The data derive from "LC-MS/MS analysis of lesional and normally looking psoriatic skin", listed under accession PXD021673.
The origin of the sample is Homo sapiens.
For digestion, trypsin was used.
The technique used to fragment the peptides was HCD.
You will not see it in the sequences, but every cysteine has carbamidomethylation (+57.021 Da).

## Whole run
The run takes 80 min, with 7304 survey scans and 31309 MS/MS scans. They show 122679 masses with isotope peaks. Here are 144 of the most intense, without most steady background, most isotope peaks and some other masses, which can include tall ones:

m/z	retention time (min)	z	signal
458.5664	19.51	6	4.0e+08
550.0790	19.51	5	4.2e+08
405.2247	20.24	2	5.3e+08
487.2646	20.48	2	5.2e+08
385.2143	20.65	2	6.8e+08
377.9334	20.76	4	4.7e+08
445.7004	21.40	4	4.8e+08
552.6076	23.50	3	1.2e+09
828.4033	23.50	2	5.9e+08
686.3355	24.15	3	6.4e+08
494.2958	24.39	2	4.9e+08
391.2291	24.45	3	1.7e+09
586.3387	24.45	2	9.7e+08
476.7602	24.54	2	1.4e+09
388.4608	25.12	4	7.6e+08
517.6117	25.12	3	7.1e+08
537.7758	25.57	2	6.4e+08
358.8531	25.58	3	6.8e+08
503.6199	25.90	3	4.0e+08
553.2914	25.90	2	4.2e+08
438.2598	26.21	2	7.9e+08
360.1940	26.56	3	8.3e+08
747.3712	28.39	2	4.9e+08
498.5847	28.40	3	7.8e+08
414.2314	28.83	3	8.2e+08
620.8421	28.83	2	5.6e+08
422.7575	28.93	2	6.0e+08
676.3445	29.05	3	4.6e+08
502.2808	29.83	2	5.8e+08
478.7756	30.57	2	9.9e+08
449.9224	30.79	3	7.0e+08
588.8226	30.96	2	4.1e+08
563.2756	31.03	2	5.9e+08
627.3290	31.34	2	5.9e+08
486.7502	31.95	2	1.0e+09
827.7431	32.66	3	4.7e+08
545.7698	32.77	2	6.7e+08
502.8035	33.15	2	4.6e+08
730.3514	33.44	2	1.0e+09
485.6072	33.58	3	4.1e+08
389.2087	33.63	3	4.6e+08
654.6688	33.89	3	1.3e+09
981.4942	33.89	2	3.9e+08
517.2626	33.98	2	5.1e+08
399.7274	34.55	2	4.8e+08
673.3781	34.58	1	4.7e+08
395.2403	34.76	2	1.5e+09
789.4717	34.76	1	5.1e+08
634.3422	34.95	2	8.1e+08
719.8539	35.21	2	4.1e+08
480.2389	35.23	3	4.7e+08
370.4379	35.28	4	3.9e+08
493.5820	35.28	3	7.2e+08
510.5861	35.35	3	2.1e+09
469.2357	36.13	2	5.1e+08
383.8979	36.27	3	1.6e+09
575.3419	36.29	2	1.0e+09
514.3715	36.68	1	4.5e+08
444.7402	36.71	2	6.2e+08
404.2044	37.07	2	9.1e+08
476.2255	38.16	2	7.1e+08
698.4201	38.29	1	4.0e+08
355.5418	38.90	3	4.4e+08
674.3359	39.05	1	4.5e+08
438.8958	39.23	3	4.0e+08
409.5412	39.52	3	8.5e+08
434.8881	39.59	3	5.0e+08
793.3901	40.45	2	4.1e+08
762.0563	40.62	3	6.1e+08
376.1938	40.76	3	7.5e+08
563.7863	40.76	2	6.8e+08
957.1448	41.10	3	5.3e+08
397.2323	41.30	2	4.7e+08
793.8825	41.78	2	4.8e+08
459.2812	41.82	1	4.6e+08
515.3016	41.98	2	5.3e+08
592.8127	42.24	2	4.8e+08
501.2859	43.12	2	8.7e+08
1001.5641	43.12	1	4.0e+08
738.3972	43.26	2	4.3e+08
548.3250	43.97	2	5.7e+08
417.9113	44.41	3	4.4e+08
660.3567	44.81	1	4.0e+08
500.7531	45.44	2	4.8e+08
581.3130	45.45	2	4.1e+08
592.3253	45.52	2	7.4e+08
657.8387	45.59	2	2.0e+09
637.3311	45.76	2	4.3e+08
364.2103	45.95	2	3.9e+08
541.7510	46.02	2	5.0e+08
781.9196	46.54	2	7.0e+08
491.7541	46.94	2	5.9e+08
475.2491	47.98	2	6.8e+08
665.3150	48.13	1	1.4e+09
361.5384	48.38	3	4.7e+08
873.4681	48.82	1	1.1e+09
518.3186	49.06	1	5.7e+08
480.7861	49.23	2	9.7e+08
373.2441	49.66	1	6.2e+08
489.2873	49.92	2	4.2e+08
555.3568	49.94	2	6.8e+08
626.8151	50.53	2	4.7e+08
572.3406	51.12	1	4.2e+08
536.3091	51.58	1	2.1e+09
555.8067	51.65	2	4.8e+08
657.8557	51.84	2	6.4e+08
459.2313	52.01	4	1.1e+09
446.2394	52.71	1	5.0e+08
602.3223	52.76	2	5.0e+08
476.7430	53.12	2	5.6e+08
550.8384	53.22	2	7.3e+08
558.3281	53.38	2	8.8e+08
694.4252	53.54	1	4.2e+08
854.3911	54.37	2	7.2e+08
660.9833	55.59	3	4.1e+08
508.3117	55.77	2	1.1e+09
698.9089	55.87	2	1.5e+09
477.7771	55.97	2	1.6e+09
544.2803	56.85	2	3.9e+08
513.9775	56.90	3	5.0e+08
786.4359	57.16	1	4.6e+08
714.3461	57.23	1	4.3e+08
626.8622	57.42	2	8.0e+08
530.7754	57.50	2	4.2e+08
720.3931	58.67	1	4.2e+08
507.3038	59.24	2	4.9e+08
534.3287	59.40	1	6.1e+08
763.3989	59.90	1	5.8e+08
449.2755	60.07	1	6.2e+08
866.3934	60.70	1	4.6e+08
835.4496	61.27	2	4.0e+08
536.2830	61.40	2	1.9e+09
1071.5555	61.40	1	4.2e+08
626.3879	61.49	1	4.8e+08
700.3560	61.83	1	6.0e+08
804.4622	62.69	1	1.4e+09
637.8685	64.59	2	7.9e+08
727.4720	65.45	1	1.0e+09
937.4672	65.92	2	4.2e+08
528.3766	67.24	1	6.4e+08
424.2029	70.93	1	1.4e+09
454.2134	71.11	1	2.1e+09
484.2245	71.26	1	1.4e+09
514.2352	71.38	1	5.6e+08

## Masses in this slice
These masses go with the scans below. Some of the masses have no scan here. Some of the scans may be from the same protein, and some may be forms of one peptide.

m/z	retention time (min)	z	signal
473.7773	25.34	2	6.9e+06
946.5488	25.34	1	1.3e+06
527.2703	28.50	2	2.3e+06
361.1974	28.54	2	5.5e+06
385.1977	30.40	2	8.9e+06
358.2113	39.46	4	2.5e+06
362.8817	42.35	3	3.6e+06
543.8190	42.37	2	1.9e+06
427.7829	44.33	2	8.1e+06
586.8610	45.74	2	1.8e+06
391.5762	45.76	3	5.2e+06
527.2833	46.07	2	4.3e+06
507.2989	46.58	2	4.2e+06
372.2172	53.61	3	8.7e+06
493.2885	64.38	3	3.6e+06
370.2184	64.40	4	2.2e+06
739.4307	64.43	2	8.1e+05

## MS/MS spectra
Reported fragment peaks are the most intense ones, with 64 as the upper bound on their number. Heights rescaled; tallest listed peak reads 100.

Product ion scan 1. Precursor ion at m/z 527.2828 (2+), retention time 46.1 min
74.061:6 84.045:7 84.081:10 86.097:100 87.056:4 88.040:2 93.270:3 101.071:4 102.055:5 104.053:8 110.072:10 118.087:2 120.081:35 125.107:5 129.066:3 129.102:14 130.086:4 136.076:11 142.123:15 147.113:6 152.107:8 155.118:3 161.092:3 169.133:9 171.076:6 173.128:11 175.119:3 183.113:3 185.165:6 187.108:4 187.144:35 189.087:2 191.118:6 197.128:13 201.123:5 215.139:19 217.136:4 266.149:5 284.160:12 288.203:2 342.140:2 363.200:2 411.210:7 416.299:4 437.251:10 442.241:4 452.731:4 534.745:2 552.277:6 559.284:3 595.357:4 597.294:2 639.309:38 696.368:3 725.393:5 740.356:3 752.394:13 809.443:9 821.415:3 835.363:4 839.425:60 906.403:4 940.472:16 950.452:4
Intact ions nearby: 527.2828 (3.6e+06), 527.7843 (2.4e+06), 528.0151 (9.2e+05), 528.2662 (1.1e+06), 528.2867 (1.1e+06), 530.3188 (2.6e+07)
Top candidate: LTSLSDRYV
How sure: 99%
Source protein: Complement C4-A (C4A, P0C0L4) (or a close relative)
Marked peaks:
  74.06 imm(T)
  86.10 imm(L/I)
  88.04 imm(D)
  118.09 y1
  136.08 imm(Y)
  161.09 int TS-CO
  171.08 int TS-H2O
  173.13 int SL-CO
  183.11 int SL-H2O
  187.14 a2
  189.09 int TS
  197.13 b2-H2O
  201.12 int SL
  215.14 b2
  284.16 b3-H2O
  411.21 y7-H2O++
  437.25 y3
  552.28 y4
  639.31 y5
  752.39 y6
  821.42 y7-H2O
  839.43 y7
  940.47 y8

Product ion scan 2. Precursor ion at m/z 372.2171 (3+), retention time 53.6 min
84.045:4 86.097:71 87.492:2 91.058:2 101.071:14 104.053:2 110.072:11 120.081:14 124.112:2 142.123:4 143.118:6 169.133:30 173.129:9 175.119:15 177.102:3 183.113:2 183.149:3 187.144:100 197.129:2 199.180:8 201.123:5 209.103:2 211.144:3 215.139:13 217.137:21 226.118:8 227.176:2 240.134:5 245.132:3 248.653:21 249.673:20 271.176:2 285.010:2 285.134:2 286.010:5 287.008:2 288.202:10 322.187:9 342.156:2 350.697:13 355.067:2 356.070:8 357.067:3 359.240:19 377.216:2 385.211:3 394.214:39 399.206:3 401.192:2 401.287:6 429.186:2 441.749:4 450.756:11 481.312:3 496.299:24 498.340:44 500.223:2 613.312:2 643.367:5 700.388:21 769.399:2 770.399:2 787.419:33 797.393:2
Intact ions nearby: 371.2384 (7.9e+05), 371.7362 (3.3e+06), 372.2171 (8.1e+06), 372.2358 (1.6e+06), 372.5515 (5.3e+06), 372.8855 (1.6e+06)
Top candidate: TLLSGFHALR
How sure: 99%
Source protein: Complement C4-A (C4A, P0C0L4) (or a close relative)
Marked peaks:
  86.10 imm(L/I)
  110.07 imm(H)
  120.08 imm(F)
  173.13 int LS-CO
  175.12 y1
  183.11 int LS-H2O
  187.14 a2
  197.13 b2-H2O
  199.18 int LL-CO
  201.12 int LS
  209.10 int HA
  215.14 b2
  227.18 int LL
  248.65 y4++
  271.18 y2-NH3
  285.13 int FH
  288.20 y2
  322.19 y5++
  342.16 int GFH
  350.70 y6++
  359.24 y3
  385.21 y7-H2O++
  394.21 y7++
  429.19 int SGFH
  441.75 y8-H2O++
  450.76 y8++
  496.30 y4
  643.37 y5
  700.39 y6
  770.40 y7-NH3
  787.42 y7

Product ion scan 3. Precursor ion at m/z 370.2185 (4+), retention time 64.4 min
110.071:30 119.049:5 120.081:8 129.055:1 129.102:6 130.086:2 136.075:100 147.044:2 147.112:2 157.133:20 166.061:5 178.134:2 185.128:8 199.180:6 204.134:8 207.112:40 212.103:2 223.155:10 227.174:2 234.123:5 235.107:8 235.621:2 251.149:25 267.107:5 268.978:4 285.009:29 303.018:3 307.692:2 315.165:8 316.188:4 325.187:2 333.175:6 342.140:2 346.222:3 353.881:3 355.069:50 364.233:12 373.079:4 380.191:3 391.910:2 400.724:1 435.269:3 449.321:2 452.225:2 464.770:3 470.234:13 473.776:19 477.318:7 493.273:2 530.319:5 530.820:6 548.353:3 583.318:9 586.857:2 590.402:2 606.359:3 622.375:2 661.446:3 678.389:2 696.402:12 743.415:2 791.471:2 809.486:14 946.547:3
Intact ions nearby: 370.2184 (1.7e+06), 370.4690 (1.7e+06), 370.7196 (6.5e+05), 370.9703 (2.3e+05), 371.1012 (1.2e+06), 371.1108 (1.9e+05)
Top candidate: AYALLHLLLHEGK
How sure: 99%
Source protein: Complement C4-A (C4A, P0C0L4) (or a close relative)
Marked peaks:
  110.07 imm(H)
  129.10 y1-H2O
  130.09 y1-NH3
  136.08 imm(Y)
  147.11 y1
  157.13 int AL-CO
  185.13 int AL
  199.18 int LL-CO
  204.13 y2
  207.11 a2
  223.16 int LH-CO
  227.17 int LL
  235.11 b2
  235.62 y4++
  251.15 int LH
  267.11 int HE
  315.17 y3-H2O
  316.19 y8+++
  333.18 y3
  353.88 y9+++
  364.23 int LLH
  380.19 int LHE
  435.27 int ALLH
  452.23 y4-H2O
  464.77 y8-H2O++
  470.23 y4
  473.78 y8++
  477.32 int LLHL
  493.27 int LLHE
  530.32 y9++
  530.82 y9++ iso1
  583.32 y5
  586.86 y10++
  622.38 y11++
  678.39 y6-H2O
  696.40 y6
  791.47 y7-H2O
  809.49 y7
  946.55 y8

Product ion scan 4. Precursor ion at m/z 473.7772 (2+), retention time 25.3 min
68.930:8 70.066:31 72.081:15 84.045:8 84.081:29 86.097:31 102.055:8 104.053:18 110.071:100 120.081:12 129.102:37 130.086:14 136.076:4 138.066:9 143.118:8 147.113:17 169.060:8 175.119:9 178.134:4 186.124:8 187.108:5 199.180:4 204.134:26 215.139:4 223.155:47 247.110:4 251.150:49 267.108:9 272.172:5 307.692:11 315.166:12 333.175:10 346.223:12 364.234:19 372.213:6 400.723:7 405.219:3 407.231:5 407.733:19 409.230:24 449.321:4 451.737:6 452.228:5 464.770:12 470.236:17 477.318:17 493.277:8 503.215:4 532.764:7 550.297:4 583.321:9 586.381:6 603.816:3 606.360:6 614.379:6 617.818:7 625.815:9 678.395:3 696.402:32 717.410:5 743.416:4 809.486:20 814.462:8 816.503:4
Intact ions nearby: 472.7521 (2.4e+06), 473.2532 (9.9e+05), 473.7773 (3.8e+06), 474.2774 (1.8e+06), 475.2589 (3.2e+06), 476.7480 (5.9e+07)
Relative to scan 3, this peptide measures about 531.31 Da lighter. The peaks in common include that scan's y1, y2, y3, y4, y5, y6 and y7.
Top candidate: HLLLHEGK
How sure: 99%
Source protein: Complement C4-A (C4A, P0C0L4) (or a close relative)
Marked peaks:
  84.05 imm(E-H2O)
  84.08 imm(K-NH3)
  86.10 imm(L/I)
  102.06 imm(E)
  110.07 imm(H)
  129.10 y1-H2O
  130.09 y1-NH3
  147.11 y1
  186.12 y2-H2O
  187.11 y2-NH3
  204.13 y2
  223.16 a2
  251.15 b2
  267.11 int HE
  307.69 b5++
  315.17 y3-H2O
  333.18 y3
  346.22 b3-H2O
  364.23 b3
  372.21 b6++
  400.72 b7++
  449.32 a4
  452.23 y4-H2O
  464.77 parent-H2O++
  470.24 y4
  477.32 b4
  493.28 int LLHE
  583.32 y5
  586.38 a5
  614.38 b5
  678.40 y6-H2O
  696.40 y6
  743.42 b6
  809.49 y7

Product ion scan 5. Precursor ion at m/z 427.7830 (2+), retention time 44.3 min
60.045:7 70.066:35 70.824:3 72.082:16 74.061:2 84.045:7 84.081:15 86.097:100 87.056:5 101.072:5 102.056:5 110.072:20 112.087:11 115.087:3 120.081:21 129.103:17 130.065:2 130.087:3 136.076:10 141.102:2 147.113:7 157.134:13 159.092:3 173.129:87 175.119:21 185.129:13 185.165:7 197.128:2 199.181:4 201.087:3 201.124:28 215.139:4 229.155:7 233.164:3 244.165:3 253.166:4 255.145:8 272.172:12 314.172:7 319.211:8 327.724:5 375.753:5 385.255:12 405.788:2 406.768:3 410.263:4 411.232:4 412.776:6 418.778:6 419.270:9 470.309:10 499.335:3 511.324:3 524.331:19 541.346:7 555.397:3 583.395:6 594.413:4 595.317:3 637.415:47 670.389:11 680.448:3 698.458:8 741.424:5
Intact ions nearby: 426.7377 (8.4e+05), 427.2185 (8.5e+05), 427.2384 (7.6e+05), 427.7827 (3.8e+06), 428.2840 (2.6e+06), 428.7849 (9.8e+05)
Top candidate: SLLRLPR
How sure: 85%
Source protein: Complement C4-A (C4A, P0C0L4) (or a close relative)
Marked peaks:
  60.05 a1
  70.07 imm(P)
  86.10 imm(L/I)
  112.09 imm(R-NH3)
  173.13 a2
  175.12 y1
  201.12 b2
  255.15 y2-NH3
  272.17 y2
  319.21 y5-NH3++
  327.72 y5++
  375.75 y6-NH3++
  385.26 y3
  418.78 parent-H2O++
  419.27 parent-NH3++
  470.31 b4
  524.33 y4-NH3
  555.40 a5
  583.40 b5
  637.42 y5-NH3
  680.45 b6

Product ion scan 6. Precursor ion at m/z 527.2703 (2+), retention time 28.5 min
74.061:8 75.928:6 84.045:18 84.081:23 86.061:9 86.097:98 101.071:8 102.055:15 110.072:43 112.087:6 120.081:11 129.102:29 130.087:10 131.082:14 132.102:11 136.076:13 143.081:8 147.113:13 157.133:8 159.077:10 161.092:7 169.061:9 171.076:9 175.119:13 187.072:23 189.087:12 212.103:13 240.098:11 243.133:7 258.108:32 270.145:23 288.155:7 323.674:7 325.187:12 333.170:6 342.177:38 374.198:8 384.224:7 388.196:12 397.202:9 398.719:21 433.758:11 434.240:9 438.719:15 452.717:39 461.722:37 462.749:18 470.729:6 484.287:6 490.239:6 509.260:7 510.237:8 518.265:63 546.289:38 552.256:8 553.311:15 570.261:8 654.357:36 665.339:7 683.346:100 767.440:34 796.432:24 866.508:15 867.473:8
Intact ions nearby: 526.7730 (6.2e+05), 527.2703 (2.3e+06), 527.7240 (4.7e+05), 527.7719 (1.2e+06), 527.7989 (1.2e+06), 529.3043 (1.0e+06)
Top candidate: EGAIHREEL
How sure: 99%
Source protein: Complement C4-A (C4A, P0C0L4) (or a close relative)
Marked peaks:
  84.05 imm(E-H2O)
  86.10 imm(L/I)
  102.06 a1
  110.07 imm(H)
  112.09 imm(R-NH3)
  132.10 y1
  159.08 a2
  169.06 b2-H2O
  187.07 b2
  240.10 b3-H2O
  243.13 y2-H2O
  258.11 b3
  323.67 b6-H2O++
  333.17 y5-H2O++
  342.18 y5++
  388.20 b7-H2O++
  397.20 b7++
  398.72 y6++
  434.24 y7++
  452.72 b8-H2O++
  461.72 b8++
  462.75 y8++
  490.24 b5-H2O
  518.27 parent-H2O++
  546.29 y4
  552.26 int HREE
  665.34 y5-H2O
  683.35 y5
  796.43 y6
  867.47 y7

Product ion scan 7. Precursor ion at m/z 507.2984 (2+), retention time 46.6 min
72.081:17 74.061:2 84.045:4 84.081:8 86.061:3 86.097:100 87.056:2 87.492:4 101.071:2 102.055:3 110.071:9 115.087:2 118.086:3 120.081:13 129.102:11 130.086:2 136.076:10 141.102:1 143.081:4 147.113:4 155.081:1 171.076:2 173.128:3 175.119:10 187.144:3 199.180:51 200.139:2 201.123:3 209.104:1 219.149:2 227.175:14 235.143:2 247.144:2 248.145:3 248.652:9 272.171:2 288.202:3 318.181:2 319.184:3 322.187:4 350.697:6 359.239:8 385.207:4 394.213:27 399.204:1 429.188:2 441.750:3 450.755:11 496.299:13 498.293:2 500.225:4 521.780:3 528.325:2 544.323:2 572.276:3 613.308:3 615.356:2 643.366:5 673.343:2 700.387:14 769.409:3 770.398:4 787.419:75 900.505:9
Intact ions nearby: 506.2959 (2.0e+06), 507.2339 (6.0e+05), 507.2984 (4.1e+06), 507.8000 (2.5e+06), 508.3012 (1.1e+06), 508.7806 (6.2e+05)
Relative to scan 2, the neutral mass is about 101.05 Da lighter. Recurring here: that scan's y4++, y5, y5++, y6, y6++, y7, y7++ and y8++.
Top candidate: LLSGFHALR
How sure: 99%
Source protein: Complement C4-A (C4A, P0C0L4) (or a close relative)
Marked peaks:
  86.10 imm(L/I)
  110.07 imm(H)
  120.08 imm(F)
  173.13 int LS-CO
  175.12 y1
  199.18 a2
  201.12 int LS
  209.10 int HA
  227.18 b2
  248.65 y4++
  288.20 y2
  322.19 y5++
  350.70 y6++
  359.24 y3
  385.21 y7-H2O++
  394.21 y7++
  429.19 int SGFH
  441.75 y8-H2O++
  450.76 y8++
  496.30 y4
  498.29 parent-H2O++
  643.37 y5
  700.39 y6
  769.41 y7-H2O
  770.40 y7-NH3
  787.42 y7
  900.51 y8

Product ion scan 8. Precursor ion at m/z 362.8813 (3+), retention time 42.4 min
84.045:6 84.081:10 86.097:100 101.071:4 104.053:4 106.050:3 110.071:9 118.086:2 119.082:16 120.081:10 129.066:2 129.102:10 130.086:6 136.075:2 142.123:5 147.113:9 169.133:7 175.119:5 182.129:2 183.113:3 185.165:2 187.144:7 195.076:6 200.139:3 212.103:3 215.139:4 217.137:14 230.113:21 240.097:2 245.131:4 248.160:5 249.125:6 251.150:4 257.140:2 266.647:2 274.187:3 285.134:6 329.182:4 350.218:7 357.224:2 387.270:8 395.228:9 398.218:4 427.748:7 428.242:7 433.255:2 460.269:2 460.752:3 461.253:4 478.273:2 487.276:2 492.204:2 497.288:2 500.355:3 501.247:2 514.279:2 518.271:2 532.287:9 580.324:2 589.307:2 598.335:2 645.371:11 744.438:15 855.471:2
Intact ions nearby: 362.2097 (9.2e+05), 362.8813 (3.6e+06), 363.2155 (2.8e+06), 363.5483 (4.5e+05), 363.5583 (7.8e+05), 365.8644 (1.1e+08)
Top candidate: ITQVLHFTK
How sure: 99%
Source protein: Complement C4-A (C4A, P0C0L4) (or a close relative)
Marked peaks:
  84.05 imm(Q-NH3)
  84.08 imm(K-NH3)
  86.10 imm(L/I)
  101.07 imm(Q)
  110.07 imm(H)
  120.08 imm(F)
  129.10 y1-H2O
  130.09 y1-NH3
  147.11 y1
  187.14 a2
  212.10 int TQ-H2O
  215.14 b2
  230.11 int TQ
  248.16 y2
  249.13 int FT
  251.15 int LH
  257.14 int HF-CO
  266.65 y4++
  285.13 int HF
  329.18 int TQV
  350.22 int VLH
  395.23 y3
  398.22 int LHF
  427.75 y7-H2O++
  428.24 y7-NH3++
  478.27 y8-H2O++
  487.28 y8++
  497.29 int VLHF
  514.28 y4-H2O
  532.29 y4
  645.37 y5
  744.44 y6
  855.47 y7-NH3

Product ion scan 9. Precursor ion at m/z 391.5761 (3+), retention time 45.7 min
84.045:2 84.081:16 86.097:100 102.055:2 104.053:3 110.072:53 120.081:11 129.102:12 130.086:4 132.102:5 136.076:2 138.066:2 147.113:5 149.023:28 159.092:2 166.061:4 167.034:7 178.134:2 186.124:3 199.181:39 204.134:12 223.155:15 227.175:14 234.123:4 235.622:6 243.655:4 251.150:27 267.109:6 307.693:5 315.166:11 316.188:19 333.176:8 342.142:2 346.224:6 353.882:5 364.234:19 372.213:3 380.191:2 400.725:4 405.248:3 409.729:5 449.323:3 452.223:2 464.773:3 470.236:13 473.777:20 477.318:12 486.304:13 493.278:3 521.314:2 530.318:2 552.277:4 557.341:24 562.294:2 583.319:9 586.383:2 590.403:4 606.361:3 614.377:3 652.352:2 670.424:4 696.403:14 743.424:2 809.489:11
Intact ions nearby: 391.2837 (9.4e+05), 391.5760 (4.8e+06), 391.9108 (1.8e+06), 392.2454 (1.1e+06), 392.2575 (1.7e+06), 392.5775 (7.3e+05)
Against scan 4, this peptide measures about 226.17 Da heavier. Recurring here: that scan's y1, y2, y3, y4, y5, y6 and y7. Moved by the same mass: that scan's b2 to 477.32 (b4 here), b3 to 590.40 (b5 here).
Top candidate: LLHLLLHEGK
How sure: 99%
Source protein: Complement C4-A (C4A, P0C0L4) (or a close relative)
Marked peaks:
  84.05 imm(E-H2O)
  84.08 imm(K-NH3)
  86.10 imm(L/I)
  102.06 imm(E)
  110.07 imm(H)
  129.10 y1-H2O
  130.09 y1-NH3
  147.11 y1
  186.12 y2-H2O
  199.18 a2
  204.13 y2
  223.16 int LH-CO
  227.18 b2
  235.62 y4++
  251.15 int LH
  267.11 int HE
  315.17 y3-H2O
  316.19 y8+++
  333.18 y3
  346.22 b3-H2O
  353.88 y9+++
  364.23 b3
  380.19 int LHE
  405.25 y7++
  449.32 a4
  452.22 y4-H2O
  464.77 y8-H2O++
  470.24 y4
  473.78 y8++
  477.32 b4
  493.28 int LLHE
  521.31 y9-H2O++
  530.32 y9++
  583.32 y5
  590.40 b5
  696.40 y6
  809.49 y7

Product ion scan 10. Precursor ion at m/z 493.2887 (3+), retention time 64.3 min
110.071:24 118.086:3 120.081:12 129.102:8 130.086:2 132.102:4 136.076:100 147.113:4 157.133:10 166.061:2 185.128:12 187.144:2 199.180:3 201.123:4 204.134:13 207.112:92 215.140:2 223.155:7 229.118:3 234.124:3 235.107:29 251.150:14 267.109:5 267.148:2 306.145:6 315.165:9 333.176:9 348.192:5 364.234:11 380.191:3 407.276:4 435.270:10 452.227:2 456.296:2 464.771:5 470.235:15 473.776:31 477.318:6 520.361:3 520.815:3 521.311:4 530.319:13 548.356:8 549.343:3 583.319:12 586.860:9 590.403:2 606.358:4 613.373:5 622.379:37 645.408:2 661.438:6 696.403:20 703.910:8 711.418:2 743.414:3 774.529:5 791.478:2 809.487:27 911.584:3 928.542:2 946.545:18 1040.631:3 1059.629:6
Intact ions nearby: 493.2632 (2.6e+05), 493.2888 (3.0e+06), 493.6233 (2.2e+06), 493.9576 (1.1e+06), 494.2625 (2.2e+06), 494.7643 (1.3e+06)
Same neutral mass as scan 3, in a different charge state and at about the same time. The peaks in common include that scan's y5, y6, y7, y8, y8++, y9++, y10++ and y11++.
Top candidate: AYALLHLLLHEGK
How sure: 99%
Source protein: Complement C4-A (C4A, P0C0L4) (or a close relative)
Marked peaks:
  110.07 imm(H)
  129.10 y1-H2O
  130.09 y1-NH3
  136.08 imm(Y)
  147.11 y1
  157.13 int AL-CO
  185.13 int AL
  204.13 y2
  207.11 a2
  223.16 int LH-CO
  235.11 b2
  251.15 int LH
  267.11 int HE
  306.15 b3
  315.17 y3-H2O
  333.18 y3
  348.19 int YAL
  364.23 int LLH
  380.19 int LHE
  435.27 int ALLH
  452.23 y4-H2O
  464.77 y8-H2O++
  470.24 y4
  473.78 y8++
  477.32 int LLHL
  521.31 y9-H2O++
  530.32 y9++
  583.32 y5
  586.86 y10++
  613.37 y11-H2O++
  622.38 y11++
  696.40 y6
  703.91 y12++
  791.48 y7-H2O
  809.49 y7
  928.54 y8-H2O
  946.55 y8
  1059.63 y9

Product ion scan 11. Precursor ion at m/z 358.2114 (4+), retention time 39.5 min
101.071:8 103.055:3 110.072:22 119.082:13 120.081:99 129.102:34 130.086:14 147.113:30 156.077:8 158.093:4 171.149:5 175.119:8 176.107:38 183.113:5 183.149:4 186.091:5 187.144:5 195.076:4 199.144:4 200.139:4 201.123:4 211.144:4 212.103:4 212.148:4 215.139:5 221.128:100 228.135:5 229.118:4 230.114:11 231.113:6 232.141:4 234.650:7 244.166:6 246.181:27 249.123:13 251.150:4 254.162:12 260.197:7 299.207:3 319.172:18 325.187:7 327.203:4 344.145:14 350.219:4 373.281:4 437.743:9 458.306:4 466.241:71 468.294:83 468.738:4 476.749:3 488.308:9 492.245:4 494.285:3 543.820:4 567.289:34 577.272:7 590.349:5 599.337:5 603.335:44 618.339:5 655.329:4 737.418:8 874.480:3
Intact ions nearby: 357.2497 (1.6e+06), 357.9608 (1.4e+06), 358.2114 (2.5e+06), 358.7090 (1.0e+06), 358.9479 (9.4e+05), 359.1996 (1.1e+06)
Top candidate: ITQVLHFTKDVK as its M+1 isotope
How sure: 99%
Source protein: Complement C4-A (C4A, P0C0L4) (or a close relative)
Marked peaks:
  101.07 imm(Q)
  110.07 imm(H)
  120.08 imm(F)
  129.10 y1-H2O
  130.09 y1-NH3
  147.11 y1
  187.14 a2
  215.14 b2
  246.18 y2
  325.19 b3-H2O
  350.22 int VLH
  437.74 y7++
  492.25 int FTKD
  494.29 y8++
  543.82 y9++
  590.35 y5
  599.34 y10-NH3++
  737.42 y6
  874.48 y7

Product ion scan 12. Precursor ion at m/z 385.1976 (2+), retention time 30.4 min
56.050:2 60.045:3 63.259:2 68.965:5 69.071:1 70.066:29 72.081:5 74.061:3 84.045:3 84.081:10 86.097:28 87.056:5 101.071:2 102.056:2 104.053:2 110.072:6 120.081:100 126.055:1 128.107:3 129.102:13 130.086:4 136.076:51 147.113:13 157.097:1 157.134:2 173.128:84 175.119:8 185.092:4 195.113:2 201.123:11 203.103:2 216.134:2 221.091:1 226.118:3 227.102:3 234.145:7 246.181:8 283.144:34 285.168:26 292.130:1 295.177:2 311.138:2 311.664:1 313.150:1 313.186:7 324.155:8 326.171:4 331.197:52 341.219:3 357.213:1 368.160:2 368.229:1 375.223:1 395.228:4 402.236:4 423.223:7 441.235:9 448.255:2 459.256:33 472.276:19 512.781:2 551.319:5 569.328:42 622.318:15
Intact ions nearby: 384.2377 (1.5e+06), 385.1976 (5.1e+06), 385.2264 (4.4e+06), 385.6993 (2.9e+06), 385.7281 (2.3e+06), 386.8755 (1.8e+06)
Top candidate: FYGAPSK
How sure: 99%
Source protein: Complement C4-A (C4A, P0C0L4) (or a close relative)
Marked peaks:
  60.05 imm(S)
  70.07 imm(P)
  84.08 imm(K-NH3)
  120.08 imm(F)
  129.10 y1-H2O
  130.09 y1-NH3
  136.08 imm(Y)
  147.11 y1
  157.10 int PS-CO
  185.09 int PS
  216.13 y2-H2O
  221.09 int YG
  226.12 int GAP
  234.15 y2
  283.14 a2
  292.13 int YGA
  311.14 b2
  311.66 y6++
  313.15 int GAPS
  313.19 y3-H2O
  331.20 y3
  368.16 b3
  402.24 y4
  459.26 y5
  622.32 y6

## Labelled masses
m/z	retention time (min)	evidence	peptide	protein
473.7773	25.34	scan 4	HLLLHEGK	C4A (or a close relative)
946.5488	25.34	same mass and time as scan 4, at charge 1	HLLLHEGK	C4A (or a close relative)
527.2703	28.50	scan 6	EGAIHREEL	C4A (or a close relative)
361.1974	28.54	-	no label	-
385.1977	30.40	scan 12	FYGAPSK	C4A (or a close relative)
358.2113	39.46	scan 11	ITQVLHFTKDVK as its M+1 isotope	C4A (or a close relative)
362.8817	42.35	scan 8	ITQVLHFTK	C4A (or a close relative)
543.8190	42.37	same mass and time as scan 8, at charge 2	ITQVLHFTK	C4A (or a close relative)
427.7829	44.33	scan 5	SLLRLPR	C4A (or a close relative)
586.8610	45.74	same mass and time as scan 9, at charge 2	LLHLLLHEGK	C4A (or a close relative)
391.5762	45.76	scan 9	LLHLLLHEGK	C4A (or a close relative)
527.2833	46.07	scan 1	LTSLSDRYV	C4A (or a close relative)
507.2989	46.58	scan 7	LLSGFHALR	C4A (or a close relative)
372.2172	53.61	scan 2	TLLSGFHALR	C4A (or a close relative)
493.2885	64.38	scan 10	AYALLHLLLHEGK	C4A (or a close relative)
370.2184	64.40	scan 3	AYALLHLLLHEGK	C4A (or a close relative)
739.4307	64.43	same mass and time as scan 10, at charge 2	AYALLHLLLHEGK	C4A (or a close relative)

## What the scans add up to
- Scans 1, 2, 3, 4, 5, 6, 7, 8, 9, 10, 11 and 12: 11 peptides of Complement C4-A (C4A, P0C0L4). These scans cover residues 936-944, 1002-1008, 1266-1278, 1489-1498, 1504-1512, 1569-1575 and 1647-1658 of its 1744 residues. Each could also come from a close relative.